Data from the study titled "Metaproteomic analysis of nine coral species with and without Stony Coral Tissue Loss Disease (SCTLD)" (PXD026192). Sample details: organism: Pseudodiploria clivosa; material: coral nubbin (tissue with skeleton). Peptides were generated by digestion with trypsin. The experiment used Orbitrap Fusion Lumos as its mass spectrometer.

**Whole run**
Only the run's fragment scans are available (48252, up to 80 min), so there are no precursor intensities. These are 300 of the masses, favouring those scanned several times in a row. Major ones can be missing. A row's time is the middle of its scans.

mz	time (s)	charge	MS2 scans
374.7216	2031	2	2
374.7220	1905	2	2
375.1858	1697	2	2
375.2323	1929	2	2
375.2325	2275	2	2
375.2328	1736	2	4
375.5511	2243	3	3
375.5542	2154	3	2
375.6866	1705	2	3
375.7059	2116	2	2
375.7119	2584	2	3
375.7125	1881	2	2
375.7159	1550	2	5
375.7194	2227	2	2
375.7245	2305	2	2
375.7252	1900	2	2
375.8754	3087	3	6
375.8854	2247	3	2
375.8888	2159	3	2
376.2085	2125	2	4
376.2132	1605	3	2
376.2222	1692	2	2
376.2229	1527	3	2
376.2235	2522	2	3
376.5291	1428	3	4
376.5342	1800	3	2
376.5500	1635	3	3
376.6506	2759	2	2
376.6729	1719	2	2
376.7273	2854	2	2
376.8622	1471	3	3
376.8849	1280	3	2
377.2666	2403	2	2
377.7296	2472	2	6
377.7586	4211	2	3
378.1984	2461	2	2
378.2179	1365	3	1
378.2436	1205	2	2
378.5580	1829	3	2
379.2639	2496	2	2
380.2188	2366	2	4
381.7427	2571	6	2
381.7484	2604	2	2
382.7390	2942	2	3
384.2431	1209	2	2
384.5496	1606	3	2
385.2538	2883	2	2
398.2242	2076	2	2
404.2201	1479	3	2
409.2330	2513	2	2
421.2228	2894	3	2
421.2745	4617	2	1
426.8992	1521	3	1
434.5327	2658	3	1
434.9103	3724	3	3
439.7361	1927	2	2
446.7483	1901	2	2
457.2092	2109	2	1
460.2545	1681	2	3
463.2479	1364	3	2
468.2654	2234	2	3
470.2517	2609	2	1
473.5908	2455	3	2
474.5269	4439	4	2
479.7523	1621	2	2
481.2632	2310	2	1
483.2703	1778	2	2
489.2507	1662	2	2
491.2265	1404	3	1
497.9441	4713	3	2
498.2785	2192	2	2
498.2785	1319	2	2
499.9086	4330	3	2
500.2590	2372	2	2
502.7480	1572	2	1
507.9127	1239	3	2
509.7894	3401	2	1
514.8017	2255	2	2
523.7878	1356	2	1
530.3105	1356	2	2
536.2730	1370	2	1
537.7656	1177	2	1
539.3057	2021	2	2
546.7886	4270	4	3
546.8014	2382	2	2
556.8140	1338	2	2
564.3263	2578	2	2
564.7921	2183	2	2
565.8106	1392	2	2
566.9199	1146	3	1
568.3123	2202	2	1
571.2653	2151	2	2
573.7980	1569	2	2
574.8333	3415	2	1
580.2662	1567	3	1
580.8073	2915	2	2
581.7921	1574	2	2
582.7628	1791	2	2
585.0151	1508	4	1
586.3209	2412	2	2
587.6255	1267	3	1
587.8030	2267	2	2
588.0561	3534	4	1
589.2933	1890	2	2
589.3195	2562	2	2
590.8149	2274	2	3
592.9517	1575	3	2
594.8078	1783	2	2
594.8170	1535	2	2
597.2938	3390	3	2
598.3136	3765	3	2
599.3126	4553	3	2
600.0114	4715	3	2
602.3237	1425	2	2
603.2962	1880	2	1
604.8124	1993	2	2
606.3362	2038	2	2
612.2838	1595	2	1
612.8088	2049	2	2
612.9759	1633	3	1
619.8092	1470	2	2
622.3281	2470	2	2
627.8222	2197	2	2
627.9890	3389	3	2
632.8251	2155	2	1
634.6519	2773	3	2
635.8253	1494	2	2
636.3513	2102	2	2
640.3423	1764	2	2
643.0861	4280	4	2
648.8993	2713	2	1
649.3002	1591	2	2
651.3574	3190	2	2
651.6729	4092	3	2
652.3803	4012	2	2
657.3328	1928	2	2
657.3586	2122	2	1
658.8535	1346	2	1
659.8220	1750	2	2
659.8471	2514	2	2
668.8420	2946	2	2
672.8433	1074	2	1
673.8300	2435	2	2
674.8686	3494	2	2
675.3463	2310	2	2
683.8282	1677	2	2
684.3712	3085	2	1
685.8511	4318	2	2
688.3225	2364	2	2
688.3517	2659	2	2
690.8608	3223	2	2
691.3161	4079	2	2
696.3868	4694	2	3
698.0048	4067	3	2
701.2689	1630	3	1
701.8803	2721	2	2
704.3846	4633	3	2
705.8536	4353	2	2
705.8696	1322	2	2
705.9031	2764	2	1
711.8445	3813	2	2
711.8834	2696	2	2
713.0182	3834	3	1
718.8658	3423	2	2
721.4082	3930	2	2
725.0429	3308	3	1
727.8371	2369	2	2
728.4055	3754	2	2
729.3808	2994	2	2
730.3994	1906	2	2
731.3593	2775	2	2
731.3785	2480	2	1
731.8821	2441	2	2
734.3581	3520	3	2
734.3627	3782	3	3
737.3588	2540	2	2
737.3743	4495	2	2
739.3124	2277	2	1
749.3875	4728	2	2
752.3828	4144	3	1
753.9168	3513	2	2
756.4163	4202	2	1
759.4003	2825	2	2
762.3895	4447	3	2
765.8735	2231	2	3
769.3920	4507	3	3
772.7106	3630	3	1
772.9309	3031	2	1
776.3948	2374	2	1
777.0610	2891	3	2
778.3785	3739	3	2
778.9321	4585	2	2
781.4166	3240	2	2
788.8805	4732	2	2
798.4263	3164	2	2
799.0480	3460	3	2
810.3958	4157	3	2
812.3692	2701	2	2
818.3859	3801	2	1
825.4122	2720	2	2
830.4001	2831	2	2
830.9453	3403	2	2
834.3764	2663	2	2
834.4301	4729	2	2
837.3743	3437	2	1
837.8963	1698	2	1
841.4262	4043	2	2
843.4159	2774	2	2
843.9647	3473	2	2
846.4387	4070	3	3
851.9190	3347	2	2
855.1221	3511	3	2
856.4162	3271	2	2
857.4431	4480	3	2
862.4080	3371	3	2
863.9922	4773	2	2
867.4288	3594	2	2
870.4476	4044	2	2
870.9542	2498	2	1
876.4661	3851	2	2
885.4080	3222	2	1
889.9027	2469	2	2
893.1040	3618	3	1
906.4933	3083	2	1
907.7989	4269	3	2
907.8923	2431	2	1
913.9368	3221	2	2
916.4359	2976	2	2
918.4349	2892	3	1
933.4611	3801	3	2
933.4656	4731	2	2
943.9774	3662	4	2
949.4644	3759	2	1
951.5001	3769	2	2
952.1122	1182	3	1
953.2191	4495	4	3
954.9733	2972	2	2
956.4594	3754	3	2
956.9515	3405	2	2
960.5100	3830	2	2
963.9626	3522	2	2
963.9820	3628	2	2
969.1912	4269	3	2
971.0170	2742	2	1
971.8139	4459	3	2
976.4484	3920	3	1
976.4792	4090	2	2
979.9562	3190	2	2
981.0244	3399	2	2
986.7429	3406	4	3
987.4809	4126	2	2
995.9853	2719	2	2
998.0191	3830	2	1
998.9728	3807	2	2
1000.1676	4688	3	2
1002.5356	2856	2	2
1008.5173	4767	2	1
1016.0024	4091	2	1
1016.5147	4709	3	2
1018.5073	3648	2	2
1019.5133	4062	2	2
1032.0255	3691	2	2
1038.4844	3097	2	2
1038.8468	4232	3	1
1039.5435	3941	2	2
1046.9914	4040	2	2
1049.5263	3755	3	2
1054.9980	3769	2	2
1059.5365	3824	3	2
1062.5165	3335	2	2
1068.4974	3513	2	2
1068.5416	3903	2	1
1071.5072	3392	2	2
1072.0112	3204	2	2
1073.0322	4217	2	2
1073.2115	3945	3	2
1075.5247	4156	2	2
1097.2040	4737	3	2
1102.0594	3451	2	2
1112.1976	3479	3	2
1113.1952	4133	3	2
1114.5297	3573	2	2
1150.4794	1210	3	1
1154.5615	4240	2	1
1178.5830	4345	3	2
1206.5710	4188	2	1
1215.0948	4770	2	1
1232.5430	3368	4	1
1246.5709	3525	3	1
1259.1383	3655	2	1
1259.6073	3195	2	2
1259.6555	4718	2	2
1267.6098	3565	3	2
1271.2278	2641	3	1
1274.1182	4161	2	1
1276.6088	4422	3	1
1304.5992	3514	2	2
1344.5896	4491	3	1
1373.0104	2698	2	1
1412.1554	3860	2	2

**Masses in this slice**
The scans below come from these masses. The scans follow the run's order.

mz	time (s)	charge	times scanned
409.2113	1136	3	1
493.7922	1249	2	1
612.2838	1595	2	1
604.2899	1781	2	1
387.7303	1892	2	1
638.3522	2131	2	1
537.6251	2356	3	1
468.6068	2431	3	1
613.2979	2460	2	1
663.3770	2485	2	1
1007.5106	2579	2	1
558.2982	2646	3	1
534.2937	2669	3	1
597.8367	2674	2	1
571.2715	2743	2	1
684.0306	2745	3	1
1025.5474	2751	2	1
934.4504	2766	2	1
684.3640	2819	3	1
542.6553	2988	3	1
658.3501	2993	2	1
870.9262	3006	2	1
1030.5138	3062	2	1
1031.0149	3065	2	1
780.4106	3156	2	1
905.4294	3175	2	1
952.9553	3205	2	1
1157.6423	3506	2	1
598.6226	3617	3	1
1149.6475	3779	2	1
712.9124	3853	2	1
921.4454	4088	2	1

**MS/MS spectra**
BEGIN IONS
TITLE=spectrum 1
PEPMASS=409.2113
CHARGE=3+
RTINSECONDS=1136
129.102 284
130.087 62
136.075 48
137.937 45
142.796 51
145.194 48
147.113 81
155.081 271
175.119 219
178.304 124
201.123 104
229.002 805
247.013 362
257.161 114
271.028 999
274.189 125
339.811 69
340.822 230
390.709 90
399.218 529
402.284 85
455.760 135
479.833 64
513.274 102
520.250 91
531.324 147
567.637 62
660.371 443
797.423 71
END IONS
Best candidate: EADLHEEKVR (confidence 0.99)
Annotation: 175.119 = y1 | 274.189 = y2 | 402.284 = y3 | 531.324 = y4 | 660.371 = y5 | 797.423 = y6 | 399.218 = y6++ | 455.760 = y7++ | 513.274 = y8++ | 257.161 = y2-NH3 | 390.709 = y6-NH3++

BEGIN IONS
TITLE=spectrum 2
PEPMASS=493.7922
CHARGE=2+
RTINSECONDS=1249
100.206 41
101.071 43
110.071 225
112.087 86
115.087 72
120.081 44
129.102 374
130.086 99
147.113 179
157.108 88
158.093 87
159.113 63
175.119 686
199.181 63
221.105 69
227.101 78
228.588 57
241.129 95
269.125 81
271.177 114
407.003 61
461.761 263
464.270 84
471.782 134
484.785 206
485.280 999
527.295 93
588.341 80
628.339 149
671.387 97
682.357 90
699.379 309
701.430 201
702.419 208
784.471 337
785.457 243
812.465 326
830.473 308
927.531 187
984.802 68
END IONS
Best candidate: REIQTAIR (confidence 0.98)
Annotation: 175.119 = y1 | 588.341 = y5 | 701.430 = y6 | 830.473 = y7 | 527.295 = b4 | 628.339 = b5 | 699.379 = b6 | 812.465 = b7 | 157.108 = y1-H2O | 158.093 = y1-NH3 | 271.177 = y2-NH3 | 269.125 = b2-NH3 | 682.357 = b6-NH3 | 671.387 = a6 | 784.471 = a7 | 484.785 = precursor-H2O++ | 485.280 = precursor-NH3++ | 101.071 = Imm-Q | 112.087 = Imm-R-NH3

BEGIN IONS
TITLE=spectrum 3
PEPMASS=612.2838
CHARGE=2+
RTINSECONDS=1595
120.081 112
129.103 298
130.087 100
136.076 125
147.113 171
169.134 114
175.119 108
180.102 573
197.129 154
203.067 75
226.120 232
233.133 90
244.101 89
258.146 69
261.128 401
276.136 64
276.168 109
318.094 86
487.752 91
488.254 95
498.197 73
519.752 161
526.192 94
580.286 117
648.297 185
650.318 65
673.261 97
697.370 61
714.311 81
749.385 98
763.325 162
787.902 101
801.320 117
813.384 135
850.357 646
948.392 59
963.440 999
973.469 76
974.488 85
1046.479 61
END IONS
Best candidate: LM(ox)ISDNEETR (confidence 0.99)
Annotation: 175.119 = y1 | 276.168 = y2 | 648.297 = y5 | 763.325 = y6 | 850.357 = y7 | 963.440 = y8 | 261.128 = b2 | 1046.479 = y9-CH4SO | 197.129 = b2-CH4SO | 233.133 = a2 | 580.286 = precursor-CH4SO++ | 203.067 = internal SD

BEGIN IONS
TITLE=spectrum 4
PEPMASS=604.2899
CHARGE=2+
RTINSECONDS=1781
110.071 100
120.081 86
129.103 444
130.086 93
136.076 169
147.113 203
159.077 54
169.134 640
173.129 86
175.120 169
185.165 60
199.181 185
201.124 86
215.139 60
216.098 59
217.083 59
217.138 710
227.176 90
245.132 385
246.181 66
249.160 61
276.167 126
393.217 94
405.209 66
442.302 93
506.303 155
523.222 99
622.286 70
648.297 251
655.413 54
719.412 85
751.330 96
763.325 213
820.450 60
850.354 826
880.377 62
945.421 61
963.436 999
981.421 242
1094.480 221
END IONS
Against scan 3, the neutral mass is about 15.99 Da lighter. The peaks in common include scan 3's y1, y2, y5, y6, y7 and y8. Shifted by that mass: that scan's b2 to 245.132.
Best candidate: LMISDNEETR (confidence 0.99)
Annotation: 175.120 = y1 | 276.167 = y2 | 405.209 = y3 | 648.297 = y5 | 763.325 = y6 | 850.354 = y7 | 963.436 = y8 | 1094.480 = y9 | 245.132 = b2 | 945.421 = y8-H2O | 217.138 = a2 | 173.129 = internal IS-CO | 201.124 = internal IS

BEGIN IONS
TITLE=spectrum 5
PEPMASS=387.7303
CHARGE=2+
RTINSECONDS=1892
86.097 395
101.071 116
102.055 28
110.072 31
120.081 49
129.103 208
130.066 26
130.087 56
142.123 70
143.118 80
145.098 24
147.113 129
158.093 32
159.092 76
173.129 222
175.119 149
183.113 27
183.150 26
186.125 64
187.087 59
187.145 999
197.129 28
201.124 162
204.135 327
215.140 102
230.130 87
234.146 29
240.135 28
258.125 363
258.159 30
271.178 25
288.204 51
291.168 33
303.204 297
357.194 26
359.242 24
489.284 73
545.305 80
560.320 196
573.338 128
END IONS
Best candidate: TIAWVGK (confidence 0.99)
Annotation: 147.113 = y1 | 204.135 = y2 | 303.204 = y3 | 489.284 = y4 | 560.320 = y5 | 215.140 = b2 | 129.103 = y1-H2O | 130.087 = y1-NH3 | 186.125 = y2-H2O | 197.129 = b2-H2O | 187.145 = a2 | 230.130 = internal AW-CO | 258.125 = internal AW | 357.194 = internal AWV | 86.097 = Imm-L/I | 159.092 = Imm-W

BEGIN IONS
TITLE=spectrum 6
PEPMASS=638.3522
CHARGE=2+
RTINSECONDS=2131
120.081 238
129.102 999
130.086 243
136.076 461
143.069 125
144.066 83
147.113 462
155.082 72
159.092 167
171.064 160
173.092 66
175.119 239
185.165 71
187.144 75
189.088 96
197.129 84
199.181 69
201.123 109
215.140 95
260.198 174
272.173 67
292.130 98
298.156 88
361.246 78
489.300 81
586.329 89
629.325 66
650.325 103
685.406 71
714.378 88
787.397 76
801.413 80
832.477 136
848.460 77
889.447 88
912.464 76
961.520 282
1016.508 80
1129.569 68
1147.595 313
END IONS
Best candidate: KWETELQTLK (confidence 0.99)
Annotation: 147.113 = y1 | 260.198 = y2 | 361.246 = y3 | 489.300 = y4 | 832.477 = y7 | 961.520 = y8 | 1147.595 = y9 | 787.397 = b6 | 1016.508 = b8 | 1129.569 = b9 | 129.102 = y1-H2O | 130.086 = y1-NH3 | 298.156 = b2-NH3 | 159.092 = Imm-W

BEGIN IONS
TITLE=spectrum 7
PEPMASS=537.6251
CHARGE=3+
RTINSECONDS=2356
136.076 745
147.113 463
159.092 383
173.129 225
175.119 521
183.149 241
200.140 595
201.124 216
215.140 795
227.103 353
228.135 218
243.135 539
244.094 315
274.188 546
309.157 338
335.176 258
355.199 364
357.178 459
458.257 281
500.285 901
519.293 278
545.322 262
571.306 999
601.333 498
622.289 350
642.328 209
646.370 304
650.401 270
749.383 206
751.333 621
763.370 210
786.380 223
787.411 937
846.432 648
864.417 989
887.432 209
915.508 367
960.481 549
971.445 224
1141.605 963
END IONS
Best candidate: LENIPEKWTPEVR (confidence 0.99)
Annotation: 175.119 = y1 | 274.188 = y2 | 500.285 = y4 | 601.333 = y5 | 787.411 = y6 | 915.508 = y7 | 458.257 = y7++ | 1141.605 = y9 | 571.306 = y9++ | 243.135 = b2 | 357.178 = b3 | 215.140 = a2 | 200.140 = internal NI-CO | 227.103 = internal PE | 228.135 = internal NI | 244.094 = internal EN | 355.199 = internal PEK | 642.328 = internal PEKWT | 159.092 = Imm-W

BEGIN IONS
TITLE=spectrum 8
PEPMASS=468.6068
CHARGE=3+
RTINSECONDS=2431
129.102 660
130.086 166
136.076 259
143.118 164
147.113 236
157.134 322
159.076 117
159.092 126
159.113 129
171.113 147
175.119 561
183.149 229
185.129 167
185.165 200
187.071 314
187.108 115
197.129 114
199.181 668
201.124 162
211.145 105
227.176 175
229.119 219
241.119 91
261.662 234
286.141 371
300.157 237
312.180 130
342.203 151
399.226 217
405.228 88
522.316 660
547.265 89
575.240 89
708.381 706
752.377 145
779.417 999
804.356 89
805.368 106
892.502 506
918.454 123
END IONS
Best candidate: ILDAVIAGEPIHR (confidence 0.99)
Annotation: 175.119 = y1 | 312.180 = y2 | 522.316 = y4 | 261.662 = y4++ | 708.381 = y6 | 779.417 = y7 | 892.502 = y8 | 227.176 = b2 | 342.203 = b3 | 199.181 = a2 | 143.118 = internal AV-CO | 157.134 = internal IA-CO | 159.076 = internal DA-CO | 171.113 = internal AV | 183.149 = internal PI-CO | 185.129 = internal IA | 187.071 = internal DA | 201.124 = internal LD-CO | 211.145 = internal PI | 229.119 = internal LD | 286.141 = internal DAV | 300.157 = internal LDA | 399.226 = internal LDAV

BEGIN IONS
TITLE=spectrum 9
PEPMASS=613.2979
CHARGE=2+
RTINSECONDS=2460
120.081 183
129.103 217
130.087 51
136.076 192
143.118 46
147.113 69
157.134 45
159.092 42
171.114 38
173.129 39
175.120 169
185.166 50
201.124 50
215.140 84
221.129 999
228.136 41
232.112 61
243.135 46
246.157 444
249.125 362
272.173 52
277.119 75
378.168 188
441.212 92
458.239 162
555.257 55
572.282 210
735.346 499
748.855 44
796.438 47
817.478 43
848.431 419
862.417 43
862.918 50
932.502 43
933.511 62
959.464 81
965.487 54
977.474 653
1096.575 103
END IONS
Best candidate: TFELYNPD(me)GR (confidence 0.70); or TFELYNPDGR(me) (confidence 0.10)
The doubt is over which residue is modified.
Annotation under the best match: 175.120 = y1 | 458.239 = y4 | 572.282 = y5 | 735.346 = y6 | 848.431 = y7 | 977.474 = y8 | 249.125 = b2 | 378.168 = b3 | 441.212 = y4-NH3 | 555.257 = y5-NH3 | 959.464 = y8-H2O | 221.129 = a2 | 215.140 = internal EL-CO | 243.135 = internal EL | 277.119 = internal FE | 120.081 = Imm-F | 136.076 = Imm-Y

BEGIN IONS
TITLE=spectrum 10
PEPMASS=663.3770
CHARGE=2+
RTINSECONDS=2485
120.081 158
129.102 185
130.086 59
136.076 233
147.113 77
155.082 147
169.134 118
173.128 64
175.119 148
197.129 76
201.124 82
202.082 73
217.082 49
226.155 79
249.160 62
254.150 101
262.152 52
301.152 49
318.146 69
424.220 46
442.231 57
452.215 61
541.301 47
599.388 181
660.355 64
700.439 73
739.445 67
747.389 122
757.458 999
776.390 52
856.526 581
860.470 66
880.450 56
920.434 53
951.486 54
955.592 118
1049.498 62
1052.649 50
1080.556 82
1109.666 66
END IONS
Best candidate: TDGPVVGTPLITR (confidence 0.99)
Annotation: 175.119 = y1 | 599.388 = y5 | 700.439 = y6 | 757.458 = y7 | 856.526 = y8 | 955.592 = y9 | 1052.649 = y10 | 1109.666 = y11 | 217.082 = b2 | 739.445 = y7-H2O | 452.215 = b5-H2O | 155.082 = internal GP | 169.134 = internal PV-CO | 197.129 = internal PV | 254.150 = internal GPV

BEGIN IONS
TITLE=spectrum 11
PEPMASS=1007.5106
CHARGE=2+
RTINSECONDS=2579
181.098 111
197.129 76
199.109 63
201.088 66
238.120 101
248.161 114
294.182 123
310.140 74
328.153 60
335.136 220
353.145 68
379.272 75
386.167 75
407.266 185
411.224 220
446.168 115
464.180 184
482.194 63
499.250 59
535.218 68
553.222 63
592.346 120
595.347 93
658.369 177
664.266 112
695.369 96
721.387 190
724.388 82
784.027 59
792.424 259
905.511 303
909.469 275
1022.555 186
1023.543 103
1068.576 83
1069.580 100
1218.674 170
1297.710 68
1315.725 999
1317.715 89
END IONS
Best candidate: AENGPTEPPVIGQEAIYTK (confidence 0.99)
Annotation: 248.161 = y2 | 411.224 = y3 | 595.347 = y5 | 724.388 = y6 | 909.469 = y8 | 1022.555 = y9 | 1218.674 = y11 | 1315.725 = y12 | 658.369 = y12++ | 201.088 = b2 | 1297.710 = y12-H2O | 553.222 = b6-NH3 | 181.098 = internal PT-H2O | 197.129 = internal PV | 199.109 = internal PT | 294.182 = internal PPV | 310.140 = internal PTE-H2O | 328.153 = internal PTE | 386.167 = internal GQEA | 407.266 = internal PPVI | 592.346 = internal PPVIGQ

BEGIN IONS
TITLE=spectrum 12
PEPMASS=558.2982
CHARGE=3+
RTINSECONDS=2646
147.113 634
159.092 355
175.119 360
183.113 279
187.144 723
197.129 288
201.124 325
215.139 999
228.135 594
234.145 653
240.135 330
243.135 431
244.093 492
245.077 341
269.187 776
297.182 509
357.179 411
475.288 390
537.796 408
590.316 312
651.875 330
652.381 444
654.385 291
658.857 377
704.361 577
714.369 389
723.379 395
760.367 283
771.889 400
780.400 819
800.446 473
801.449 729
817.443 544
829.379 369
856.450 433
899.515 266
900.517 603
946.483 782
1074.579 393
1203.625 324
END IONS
Best candidate: IDQLEKQ(deam)LNDLQSK (confidence 0.99)
Annotation: 147.113 = y1 | 234.145 = y2 | 475.288 = y4 | 590.316 = y5 | 704.361 = y6 | 817.443 = y7 | 946.483 = y8 | 1074.579 = y9 | 537.796 = y9++ | 1203.625 = y10 | 658.857 = y11++ | 780.400 = y13++ | 357.179 = b3 | 856.450 = b7 | 714.369 = y12-NH3++ | 771.889 = y13-NH3++ | 201.124 = a2 | 215.139 = internal LE-CO | 228.135 = internal LN | 243.135 = internal LE | 244.093 = internal DQ

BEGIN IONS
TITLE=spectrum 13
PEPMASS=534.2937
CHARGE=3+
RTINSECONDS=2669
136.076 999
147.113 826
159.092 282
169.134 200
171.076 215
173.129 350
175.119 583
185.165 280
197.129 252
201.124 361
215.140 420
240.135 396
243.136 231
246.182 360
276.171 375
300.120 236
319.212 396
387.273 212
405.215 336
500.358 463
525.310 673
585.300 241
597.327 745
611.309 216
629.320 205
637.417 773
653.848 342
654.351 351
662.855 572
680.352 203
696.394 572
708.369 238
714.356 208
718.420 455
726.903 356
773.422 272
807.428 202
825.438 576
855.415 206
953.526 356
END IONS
Best candidate: FEEIKKEVSTYVK isolated at M+1 (confidence 0.99)
Annotation: 147.113 = y1 | 246.182 = y2 | 597.327 = y5 | 696.394 = y6 | 825.438 = y7 | 953.526 = y8 | 726.903 = y12++ | 807.428 = y7-H2O | 136.076 = Imm-Y

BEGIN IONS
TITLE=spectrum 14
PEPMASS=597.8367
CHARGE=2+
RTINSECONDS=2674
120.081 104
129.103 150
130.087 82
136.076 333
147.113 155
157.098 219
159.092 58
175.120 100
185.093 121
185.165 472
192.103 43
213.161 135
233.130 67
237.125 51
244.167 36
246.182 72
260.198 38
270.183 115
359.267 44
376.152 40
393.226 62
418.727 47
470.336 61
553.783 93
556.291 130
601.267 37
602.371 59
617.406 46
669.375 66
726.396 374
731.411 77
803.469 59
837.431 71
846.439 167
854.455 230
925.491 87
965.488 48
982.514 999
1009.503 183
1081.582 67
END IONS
Best candidate: LVGAQGLYAFR (confidence 0.99)
Annotation: 175.120 = y1 | 393.226 = y3 | 556.291 = y4 | 669.375 = y5 | 726.396 = y6 | 854.455 = y7 | 925.491 = y8 | 982.514 = y9 | 1081.582 = y10 | 213.161 = b2 | 270.183 = b3 | 837.431 = y7-NH3 | 965.488 = y9-NH3 | 185.165 = a2 | 129.103 = internal VG-CO | 157.098 = internal VG | 120.081 = Imm-F | 136.076 = Imm-Y

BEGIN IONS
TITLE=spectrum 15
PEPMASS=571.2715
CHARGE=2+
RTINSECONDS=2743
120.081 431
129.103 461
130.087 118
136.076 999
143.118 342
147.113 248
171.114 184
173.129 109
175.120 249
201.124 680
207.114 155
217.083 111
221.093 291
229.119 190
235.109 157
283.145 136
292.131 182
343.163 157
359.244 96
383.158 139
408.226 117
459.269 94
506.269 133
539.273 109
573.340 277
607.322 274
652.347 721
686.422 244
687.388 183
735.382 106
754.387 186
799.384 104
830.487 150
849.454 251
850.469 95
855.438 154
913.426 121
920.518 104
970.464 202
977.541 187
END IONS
Best candidate: DLNM(ox)PFGGFK (confidence 0.99)
Annotation: 147.113 = y1 | 408.226 = y4 | 652.347 = y6 | 799.384 = y7 | 913.426 = y8 | 229.119 = b2 | 343.163 = b3 | 129.103 = y1-H2O | 130.087 = y1-NH3 | 735.382 = y7-CH4SO | 201.124 = a2 | 539.273 = precursor-CH4SO++ | 120.081 = Imm-F

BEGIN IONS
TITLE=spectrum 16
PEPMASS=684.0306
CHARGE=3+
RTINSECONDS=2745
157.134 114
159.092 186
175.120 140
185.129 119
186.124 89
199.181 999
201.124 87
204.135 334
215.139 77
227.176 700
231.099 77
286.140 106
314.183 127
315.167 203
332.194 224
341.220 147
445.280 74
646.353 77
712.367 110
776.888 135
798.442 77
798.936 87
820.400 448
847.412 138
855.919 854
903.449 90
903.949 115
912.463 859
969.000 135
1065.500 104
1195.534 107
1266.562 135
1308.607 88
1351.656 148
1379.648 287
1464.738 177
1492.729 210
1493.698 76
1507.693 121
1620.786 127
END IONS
Best candidate: LLIASEETYRDLSNIQGK (confidence 0.99)
Annotation: 204.135 = y2 | 332.194 = y3 | 445.280 = y4 | 646.353 = y6 | 712.367 = y12++ | 776.888 = y13++ | 820.400 = y14++ | 855.919 = y15++ | 912.463 = y16++ | 969.000 = y17++ | 227.176 = b2 | 186.124 = y2-H2O | 314.183 = y3-H2O | 315.167 = y3-NH3 | 847.412 = y15-NH3++ | 903.449 = y16-H2O++ | 903.949 = y16-NH3++ | 199.181 = a2 | 157.134 = internal IA-CO | 185.129 = internal IA | 201.124 = internal LS | 231.099 = internal ET

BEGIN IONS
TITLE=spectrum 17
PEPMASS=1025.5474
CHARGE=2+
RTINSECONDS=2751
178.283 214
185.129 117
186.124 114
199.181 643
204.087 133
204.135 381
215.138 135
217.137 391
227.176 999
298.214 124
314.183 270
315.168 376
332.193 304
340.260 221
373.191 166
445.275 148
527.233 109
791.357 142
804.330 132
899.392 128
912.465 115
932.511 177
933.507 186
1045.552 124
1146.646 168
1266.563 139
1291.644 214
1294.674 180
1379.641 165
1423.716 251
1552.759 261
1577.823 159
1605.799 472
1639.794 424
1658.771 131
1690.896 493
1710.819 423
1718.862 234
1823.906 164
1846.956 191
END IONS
The same neutral mass as scan 16, in a different charge state and at about the same time. Recurring here: scan 16's b2, y2, y3, y4 and y16++.
Best candidate: LLIASEETYRDLSNIQGK (confidence 0.99)
Annotation: 204.135 = y2 | 332.193 = y3 | 445.275 = y4 | 1294.674 = y11 | 1423.716 = y12 | 1552.759 = y13 | 1639.794 = y14 | 1710.819 = y15 | 1823.906 = y16 | 912.465 = y16++ | 227.176 = b2 | 340.260 = b3 | 1291.644 = b11 | 1605.799 = b14 | 1846.956 = b16 | 186.124 = y2-H2O | 314.183 = y3-H2O | 315.168 = y3-NH3 | 199.181 = a2 | 1577.823 = a14 | 185.129 = internal IA | 298.214 = internal LIA

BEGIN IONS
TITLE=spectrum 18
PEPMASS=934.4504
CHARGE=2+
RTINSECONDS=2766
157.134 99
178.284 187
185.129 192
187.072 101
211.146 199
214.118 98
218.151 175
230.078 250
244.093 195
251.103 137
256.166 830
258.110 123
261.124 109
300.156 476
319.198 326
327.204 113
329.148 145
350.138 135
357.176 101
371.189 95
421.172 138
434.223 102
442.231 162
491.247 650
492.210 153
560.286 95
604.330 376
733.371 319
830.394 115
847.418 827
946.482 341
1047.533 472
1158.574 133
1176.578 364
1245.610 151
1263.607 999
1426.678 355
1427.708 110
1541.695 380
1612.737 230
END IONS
Best candidate: AAIADYSETVNELGDTAK (confidence 0.99)
Annotation: 218.151 = y2 | 319.198 = y3 | 434.223 = y4 | 491.247 = y5 | 604.330 = y6 | 733.371 = y7 | 847.418 = y8 | 946.482 = y9 | 1047.533 = y10 | 1176.578 = y11 | 1263.607 = y12 | 1426.678 = y13 | 1541.695 = y14 | 1612.737 = y15 | 256.166 = b3 | 327.204 = b4 | 442.231 = b5 | 830.394 = y8-NH3 | 1158.574 = y11-H2O | 1245.610 = y12-H2O | 157.134 = internal AI-CO | 185.129 = internal AI | 187.072 = internal AD | 214.118 = internal VN | 244.093 = internal NE | 251.103 = internal YS | 300.156 = internal IAD | 350.138 = internal ADY | 357.176 = internal NEL

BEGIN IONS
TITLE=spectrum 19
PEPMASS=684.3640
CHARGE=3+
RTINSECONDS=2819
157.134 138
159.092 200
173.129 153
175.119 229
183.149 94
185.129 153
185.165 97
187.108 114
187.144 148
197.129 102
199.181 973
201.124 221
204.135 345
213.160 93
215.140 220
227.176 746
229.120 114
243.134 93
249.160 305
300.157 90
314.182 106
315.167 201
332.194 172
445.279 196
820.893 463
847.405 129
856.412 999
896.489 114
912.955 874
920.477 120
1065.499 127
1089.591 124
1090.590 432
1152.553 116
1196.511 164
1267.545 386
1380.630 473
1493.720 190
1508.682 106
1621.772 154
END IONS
Compared with scan 17, the neutral mass is about 0.99 Da heavier. The peaks in common include scan 17's b2, y2, y3 and y4. Moved by the same mass, divided by the ion's charge: scan 17's y16++ to 912.955.
Best candidate: LLIASEETYRDLSN(deam)IQGK (confidence 0.80)
Annotation: 204.135 = y2 | 332.194 = y3 | 445.279 = y4 | 820.893 = y14++ | 856.412 = y15++ | 912.955 = y16++ | 227.176 = b2 | 187.108 = y2-NH3 | 314.182 = y3-H2O | 315.167 = y3-NH3 | 847.405 = y15-H2O++ | 199.181 = a2 | 157.134 = internal IA-CO | 173.129 = internal LS-CO | 185.129 = internal IA | 201.124 = internal LS | 229.120 = internal DL

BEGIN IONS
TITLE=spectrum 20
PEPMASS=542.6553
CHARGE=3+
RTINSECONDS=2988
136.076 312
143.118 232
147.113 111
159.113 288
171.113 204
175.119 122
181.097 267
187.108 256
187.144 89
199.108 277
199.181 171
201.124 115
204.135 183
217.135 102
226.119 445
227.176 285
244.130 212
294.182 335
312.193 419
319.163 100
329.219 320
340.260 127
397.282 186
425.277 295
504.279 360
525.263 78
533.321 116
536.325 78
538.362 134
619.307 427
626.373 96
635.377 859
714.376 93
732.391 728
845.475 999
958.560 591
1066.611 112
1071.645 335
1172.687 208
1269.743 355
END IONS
Best candidate: unknown

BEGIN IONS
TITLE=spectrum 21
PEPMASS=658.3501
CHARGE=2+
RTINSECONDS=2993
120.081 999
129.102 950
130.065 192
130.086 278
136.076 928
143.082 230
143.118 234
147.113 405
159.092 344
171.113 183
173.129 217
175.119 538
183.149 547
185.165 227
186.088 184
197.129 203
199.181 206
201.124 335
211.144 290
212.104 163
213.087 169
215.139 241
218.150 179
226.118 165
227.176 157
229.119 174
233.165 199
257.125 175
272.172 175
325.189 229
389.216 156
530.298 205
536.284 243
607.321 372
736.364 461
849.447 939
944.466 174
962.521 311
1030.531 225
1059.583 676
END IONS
Best candidate: AANPILEAFGNAK (confidence 0.90)
Annotation: 147.113 = y1 | 218.150 = y2 | 389.216 = y4 | 536.284 = y5 | 607.321 = y6 | 736.364 = y7 | 849.447 = y8 | 1059.583 = y10 | 530.298 = y10++ | 143.082 = b2 | 257.125 = b3 | 129.102 = y1-H2O | 130.086 = y1-NH3 | 201.124 = y2-NH3 | 183.149 = internal PI-CO | 186.088 = internal AN | 199.181 = internal IL-CO | 211.144 = internal PI | 212.104 = internal NP | 227.176 = internal IL | 325.189 = internal NPI | 120.081 = Imm-F

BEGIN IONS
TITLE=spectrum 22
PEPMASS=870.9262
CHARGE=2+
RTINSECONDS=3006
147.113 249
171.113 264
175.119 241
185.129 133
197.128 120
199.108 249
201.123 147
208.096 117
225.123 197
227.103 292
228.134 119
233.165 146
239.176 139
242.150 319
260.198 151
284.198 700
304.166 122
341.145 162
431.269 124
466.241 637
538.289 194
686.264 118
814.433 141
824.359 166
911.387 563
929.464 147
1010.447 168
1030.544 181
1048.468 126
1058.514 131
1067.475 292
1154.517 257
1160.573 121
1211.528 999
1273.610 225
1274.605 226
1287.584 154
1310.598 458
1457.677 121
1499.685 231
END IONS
Best candidate: GLLFVGSGVSGGEDGARY (confidence 0.90)
Annotation: 466.241 = y4 | 824.359 = y8 | 911.387 = y9 | 1010.447 = y10 | 1067.475 = y11 | 1154.517 = y12 | 1211.528 = y13 | 1310.598 = y14 | 1457.677 = y15 | 171.113 = b2 | 284.198 = b3 | 431.269 = b4 | 304.166 = internal FVG

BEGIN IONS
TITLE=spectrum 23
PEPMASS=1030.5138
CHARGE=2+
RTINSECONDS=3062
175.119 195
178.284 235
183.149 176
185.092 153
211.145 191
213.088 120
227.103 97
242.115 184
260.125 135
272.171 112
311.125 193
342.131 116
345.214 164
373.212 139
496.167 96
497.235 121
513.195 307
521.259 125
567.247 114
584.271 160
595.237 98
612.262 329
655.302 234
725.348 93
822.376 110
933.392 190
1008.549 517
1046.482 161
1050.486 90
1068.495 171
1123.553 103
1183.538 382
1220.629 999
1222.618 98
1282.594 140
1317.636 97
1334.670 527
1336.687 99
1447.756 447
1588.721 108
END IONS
Best candidate: DPEGNVIDPDSTGAIQLYR (confidence 0.90)
Annotation: 175.119 = y1 | 1008.549 = y9 | 1220.629 = y11 | 213.088 = b2 | 342.131 = b3 | 513.195 = b5 | 612.262 = b6 | 725.348 = b7 | 1317.636 = y12-H2O | 496.167 = b5-NH3 | 595.237 = b6-NH3 | 185.092 = a2 | 584.271 = a6 | 227.103 = internal PE | 497.235 = internal PEGNV

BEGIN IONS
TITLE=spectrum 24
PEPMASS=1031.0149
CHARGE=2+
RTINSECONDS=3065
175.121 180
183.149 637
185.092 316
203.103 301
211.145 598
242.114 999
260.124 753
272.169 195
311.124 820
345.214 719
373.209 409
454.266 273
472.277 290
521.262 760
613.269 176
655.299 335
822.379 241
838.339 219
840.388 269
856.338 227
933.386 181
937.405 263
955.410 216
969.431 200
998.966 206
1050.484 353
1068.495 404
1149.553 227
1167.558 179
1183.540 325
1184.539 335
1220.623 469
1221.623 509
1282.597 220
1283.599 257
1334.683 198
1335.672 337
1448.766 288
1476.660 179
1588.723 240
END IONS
Best candidate: DPEGNVIDPDSTGAIQLYR isolated at M+1 (confidence 0.60)
Annotation: 175.121 = y1 | 1220.623 = y11 | 1335.672 = y12 | 1448.766 = y13 | 840.388 = b8 | 822.379 = b8-H2O | 185.092 = a2 | 1221.623 = y11 M+1

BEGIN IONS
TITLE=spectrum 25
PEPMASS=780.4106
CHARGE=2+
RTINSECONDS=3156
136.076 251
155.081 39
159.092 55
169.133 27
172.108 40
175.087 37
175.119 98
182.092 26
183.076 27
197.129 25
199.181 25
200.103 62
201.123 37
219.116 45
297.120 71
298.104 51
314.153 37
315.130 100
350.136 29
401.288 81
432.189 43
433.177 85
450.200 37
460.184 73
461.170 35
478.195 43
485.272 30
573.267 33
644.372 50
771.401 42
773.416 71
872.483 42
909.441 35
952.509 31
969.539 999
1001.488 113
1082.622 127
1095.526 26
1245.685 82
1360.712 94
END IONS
Best candidate: QAN(deam)YLPVEQDLLR (confidence 0.99)
Annotation: 175.119 = y1 | 401.288 = y3 | 644.372 = y5 | 773.416 = y6 | 872.483 = y7 | 969.539 = y8 | 485.272 = y8++ | 1082.622 = y9 | 1245.685 = y10 | 1360.712 = y11 | 200.103 = b2 | 315.130 = b3 | 478.195 = b4 | 952.509 = y8-NH3 | 182.092 = b2-H2O | 183.076 = b2-NH3 | 297.120 = b3-H2O | 298.104 = b3-NH3 | 460.184 = b4-H2O | 461.170 = b4-NH3 | 573.267 = b5-H2O | 172.108 = a2 | 450.200 = a4 | 771.401 = precursor-H2O++ | 169.133 = internal PV-CO | 197.129 = internal PV | 350.136 = internal AN(deam)Y | 136.076 = Imm-Y

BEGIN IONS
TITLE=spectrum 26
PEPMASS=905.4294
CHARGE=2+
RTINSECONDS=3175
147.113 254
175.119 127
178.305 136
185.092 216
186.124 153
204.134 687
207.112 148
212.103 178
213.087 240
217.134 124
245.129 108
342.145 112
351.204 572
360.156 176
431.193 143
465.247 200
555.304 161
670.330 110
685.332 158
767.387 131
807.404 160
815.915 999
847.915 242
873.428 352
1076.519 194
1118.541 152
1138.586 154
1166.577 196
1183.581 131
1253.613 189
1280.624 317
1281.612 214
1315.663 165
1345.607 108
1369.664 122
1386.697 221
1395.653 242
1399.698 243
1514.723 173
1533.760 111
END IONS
Best candidate: DPFAM(ox)RPFFGYNFGK (confidence 0.99)
Annotation: 147.113 = y1 | 204.134 = y2 | 351.204 = y3 | 465.247 = y4 | 685.332 = y6 | 1076.519 = y9 | 847.915 = y14++ | 213.087 = b2 | 360.156 = b3 | 431.193 = b4 | 1345.607 = b11 | 186.124 = y2-H2O | 1315.663 = y11-CH4SO | 1386.697 = y12-CH4SO | 1533.760 = y13-CH4SO | 815.915 = y14-CH4SO++ | 342.145 = b3-H2O | 670.330 = b6-CH4SO | 767.387 = b7-CH4SO | 1118.541 = b10-CH4SO | 1281.612 = b11-CH4SO | 1395.653 = b12-CH4SO | 185.092 = a2 | 873.428 = precursor-CH4SO++

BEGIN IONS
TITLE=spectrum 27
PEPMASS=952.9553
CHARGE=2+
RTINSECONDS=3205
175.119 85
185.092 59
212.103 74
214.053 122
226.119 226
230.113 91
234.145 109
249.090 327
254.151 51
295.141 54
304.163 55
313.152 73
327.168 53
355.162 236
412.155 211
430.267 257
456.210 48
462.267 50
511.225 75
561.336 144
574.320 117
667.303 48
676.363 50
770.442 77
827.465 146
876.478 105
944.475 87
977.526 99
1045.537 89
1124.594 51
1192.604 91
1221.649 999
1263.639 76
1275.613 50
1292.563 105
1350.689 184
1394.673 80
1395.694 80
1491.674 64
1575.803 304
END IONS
Best candidate: TM(ox)YVMAFSMGPVGSPVSK (confidence 0.99)
Annotation: 234.145 = y2 | 430.267 = y4 | 574.320 = y6 | 770.442 = y8 | 827.465 = y9 | 1045.537 = y11 | 1192.604 = y12 | 1263.639 = y13 | 1394.673 = y14 | 249.090 = b2 | 412.155 = b3 | 511.225 = b4 | 185.092 = b2-CH4SO | 254.151 = internal GPV

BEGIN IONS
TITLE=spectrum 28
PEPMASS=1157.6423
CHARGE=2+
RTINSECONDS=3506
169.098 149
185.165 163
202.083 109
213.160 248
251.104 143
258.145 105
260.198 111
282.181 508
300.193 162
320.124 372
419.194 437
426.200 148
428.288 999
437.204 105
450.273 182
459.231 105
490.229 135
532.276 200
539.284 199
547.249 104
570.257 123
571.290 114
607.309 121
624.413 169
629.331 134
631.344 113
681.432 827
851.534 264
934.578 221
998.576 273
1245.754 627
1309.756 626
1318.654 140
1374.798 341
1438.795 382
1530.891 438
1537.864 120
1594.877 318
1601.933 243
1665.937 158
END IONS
Best candidate: unassigned

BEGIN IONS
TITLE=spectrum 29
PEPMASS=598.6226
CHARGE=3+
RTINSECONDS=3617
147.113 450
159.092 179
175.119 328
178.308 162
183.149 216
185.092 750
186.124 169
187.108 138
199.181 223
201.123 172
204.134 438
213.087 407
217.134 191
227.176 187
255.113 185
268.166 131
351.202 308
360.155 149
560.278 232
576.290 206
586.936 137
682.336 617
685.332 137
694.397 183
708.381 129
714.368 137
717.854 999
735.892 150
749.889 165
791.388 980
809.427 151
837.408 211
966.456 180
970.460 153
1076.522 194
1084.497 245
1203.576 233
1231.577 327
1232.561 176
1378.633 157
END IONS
Against scan 26, the neutral mass is about 16.00 Da lighter. Shared peaks include that scan's b2, b3, y1, y2, y3, y6 and y9.
Best candidate: DPFAMRPFFGYNFGK (confidence 0.99)
Annotation: 147.113 = y1 | 204.134 = y2 | 351.202 = y3 | 685.332 = y6 | 1076.522 = y9 | 682.336 = y11++ | 717.854 = y12++ | 791.388 = y13++ | 560.278 = y14+++ | 213.087 = b2 | 360.155 = b3 | 186.124 = y2-H2O | 187.108 = y2-NH3 | 185.092 = a2

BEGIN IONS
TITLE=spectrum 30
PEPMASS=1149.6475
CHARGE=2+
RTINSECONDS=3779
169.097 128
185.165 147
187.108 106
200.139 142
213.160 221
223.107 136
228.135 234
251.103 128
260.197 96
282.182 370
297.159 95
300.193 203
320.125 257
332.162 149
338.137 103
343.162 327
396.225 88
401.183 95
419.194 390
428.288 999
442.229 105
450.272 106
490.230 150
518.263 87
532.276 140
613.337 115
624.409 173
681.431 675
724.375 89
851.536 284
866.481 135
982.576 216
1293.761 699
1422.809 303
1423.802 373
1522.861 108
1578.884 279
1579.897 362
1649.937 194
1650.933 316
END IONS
Best candidate: none found

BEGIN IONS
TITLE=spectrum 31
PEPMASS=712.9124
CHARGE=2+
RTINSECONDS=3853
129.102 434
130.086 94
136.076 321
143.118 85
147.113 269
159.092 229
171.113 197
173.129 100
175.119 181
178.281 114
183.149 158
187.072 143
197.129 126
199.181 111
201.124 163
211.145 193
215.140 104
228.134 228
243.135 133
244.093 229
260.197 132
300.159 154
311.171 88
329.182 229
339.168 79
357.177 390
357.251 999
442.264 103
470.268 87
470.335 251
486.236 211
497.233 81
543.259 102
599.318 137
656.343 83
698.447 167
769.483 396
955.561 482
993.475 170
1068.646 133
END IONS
Best candidate: LGGELWAVEIPLK (confidence 0.85)
Annotation: 147.113 = y1 | 260.197 = y2 | 357.251 = y3 | 470.335 = y4 | 698.447 = y6 | 769.483 = y7 | 955.561 = y8 | 1068.646 = y9 | 171.113 = b2 | 228.134 = b3 | 357.177 = b4 | 656.343 = b6 | 129.102 = y1-H2O | 130.086 = y1-NH3 | 339.168 = b4-H2O | 143.118 = a2 | 329.182 = a4 | 183.149 = internal IP-CO | 187.072 = internal GE | 211.145 = internal IP | 215.140 = internal EL-CO | 243.135 = internal EL | 244.093 = internal GGE | 486.236 = internal GELW | 159.092 = Imm-W

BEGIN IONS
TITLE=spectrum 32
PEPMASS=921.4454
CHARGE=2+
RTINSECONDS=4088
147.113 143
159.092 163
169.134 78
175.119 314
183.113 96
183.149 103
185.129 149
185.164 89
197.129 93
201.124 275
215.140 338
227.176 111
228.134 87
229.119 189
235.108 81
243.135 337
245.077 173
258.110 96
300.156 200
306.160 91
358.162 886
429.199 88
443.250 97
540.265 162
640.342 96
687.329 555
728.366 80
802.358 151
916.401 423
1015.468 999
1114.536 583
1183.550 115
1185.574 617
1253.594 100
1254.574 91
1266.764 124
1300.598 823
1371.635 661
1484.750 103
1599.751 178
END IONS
Best candidate: LEDLADAVVNDFAYMR (confidence 0.99)
Annotation: 175.119 = y1 | 306.160 = y2 | 540.265 = y4 | 687.329 = y5 | 802.358 = y6 | 916.401 = y7 | 1015.468 = y8 | 1114.536 = y9 | 1185.574 = y10 | 1300.598 = y11 | 1371.635 = y12 | 1599.751 = y14 | 243.135 = b2 | 358.162 = b3 | 215.140 = a2 | 185.129 = internal LA | 201.124 = internal DL-CO | 229.119 = internal DL | 235.108 = internal AY | 245.077 = internal ED | 258.110 = internal ADA | 300.156 = internal DLA | 429.199 = internal EDLA

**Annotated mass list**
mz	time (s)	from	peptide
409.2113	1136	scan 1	EADLHEEKVR
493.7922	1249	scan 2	REIQTAIR
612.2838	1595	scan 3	LM(ox)ISDNEETR
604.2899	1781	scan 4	LMISDNEETR
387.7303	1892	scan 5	TIAWVGK
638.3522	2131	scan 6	KWETELQTLK
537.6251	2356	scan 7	LENIPEKWTPEVR
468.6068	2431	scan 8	ILDAVIAGEPIHR
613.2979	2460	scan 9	TFELYNPD(me)GR (uncertain)
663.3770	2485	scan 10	TDGPVVGTPLITR
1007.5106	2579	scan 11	AENGPTEPPVIGQEAIYTK
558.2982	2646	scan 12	IDQLEKQ(deam)LNDLQSK
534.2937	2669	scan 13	FEEIKKEVSTYVK isolated at M+1
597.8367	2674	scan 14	LVGAQGLYAFR
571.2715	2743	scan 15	DLNM(ox)PFGGFK
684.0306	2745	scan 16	LLIASEETYRDLSNIQGK
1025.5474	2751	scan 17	LLIASEETYRDLSNIQGK
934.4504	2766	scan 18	AAIADYSETVNELGDTAK
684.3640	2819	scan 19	LLIASEETYRDLSN(deam)IQGK (uncertain)
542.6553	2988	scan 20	unknown
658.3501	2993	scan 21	AANPILEAFGNAK
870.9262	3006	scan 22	GLLFVGSGVSGGEDGARY
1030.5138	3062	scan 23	DPEGNVIDPDSTGAIQLYR
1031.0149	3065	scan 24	DPEGNVIDPDSTGAIQLYR isolated at M+1 (uncertain)
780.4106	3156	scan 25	QAN(deam)YLPVEQDLLR
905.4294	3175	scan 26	DPFAM(ox)RPFFGYNFGK
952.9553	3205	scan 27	TM(ox)YVMAFSMGPVGSPVSK
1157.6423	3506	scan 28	unknown
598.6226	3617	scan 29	DPFAMRPFFGYNFGK
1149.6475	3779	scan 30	unknown
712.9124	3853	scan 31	LGGELWAVEIPLK
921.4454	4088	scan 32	LEDLADAVVNDFAYMR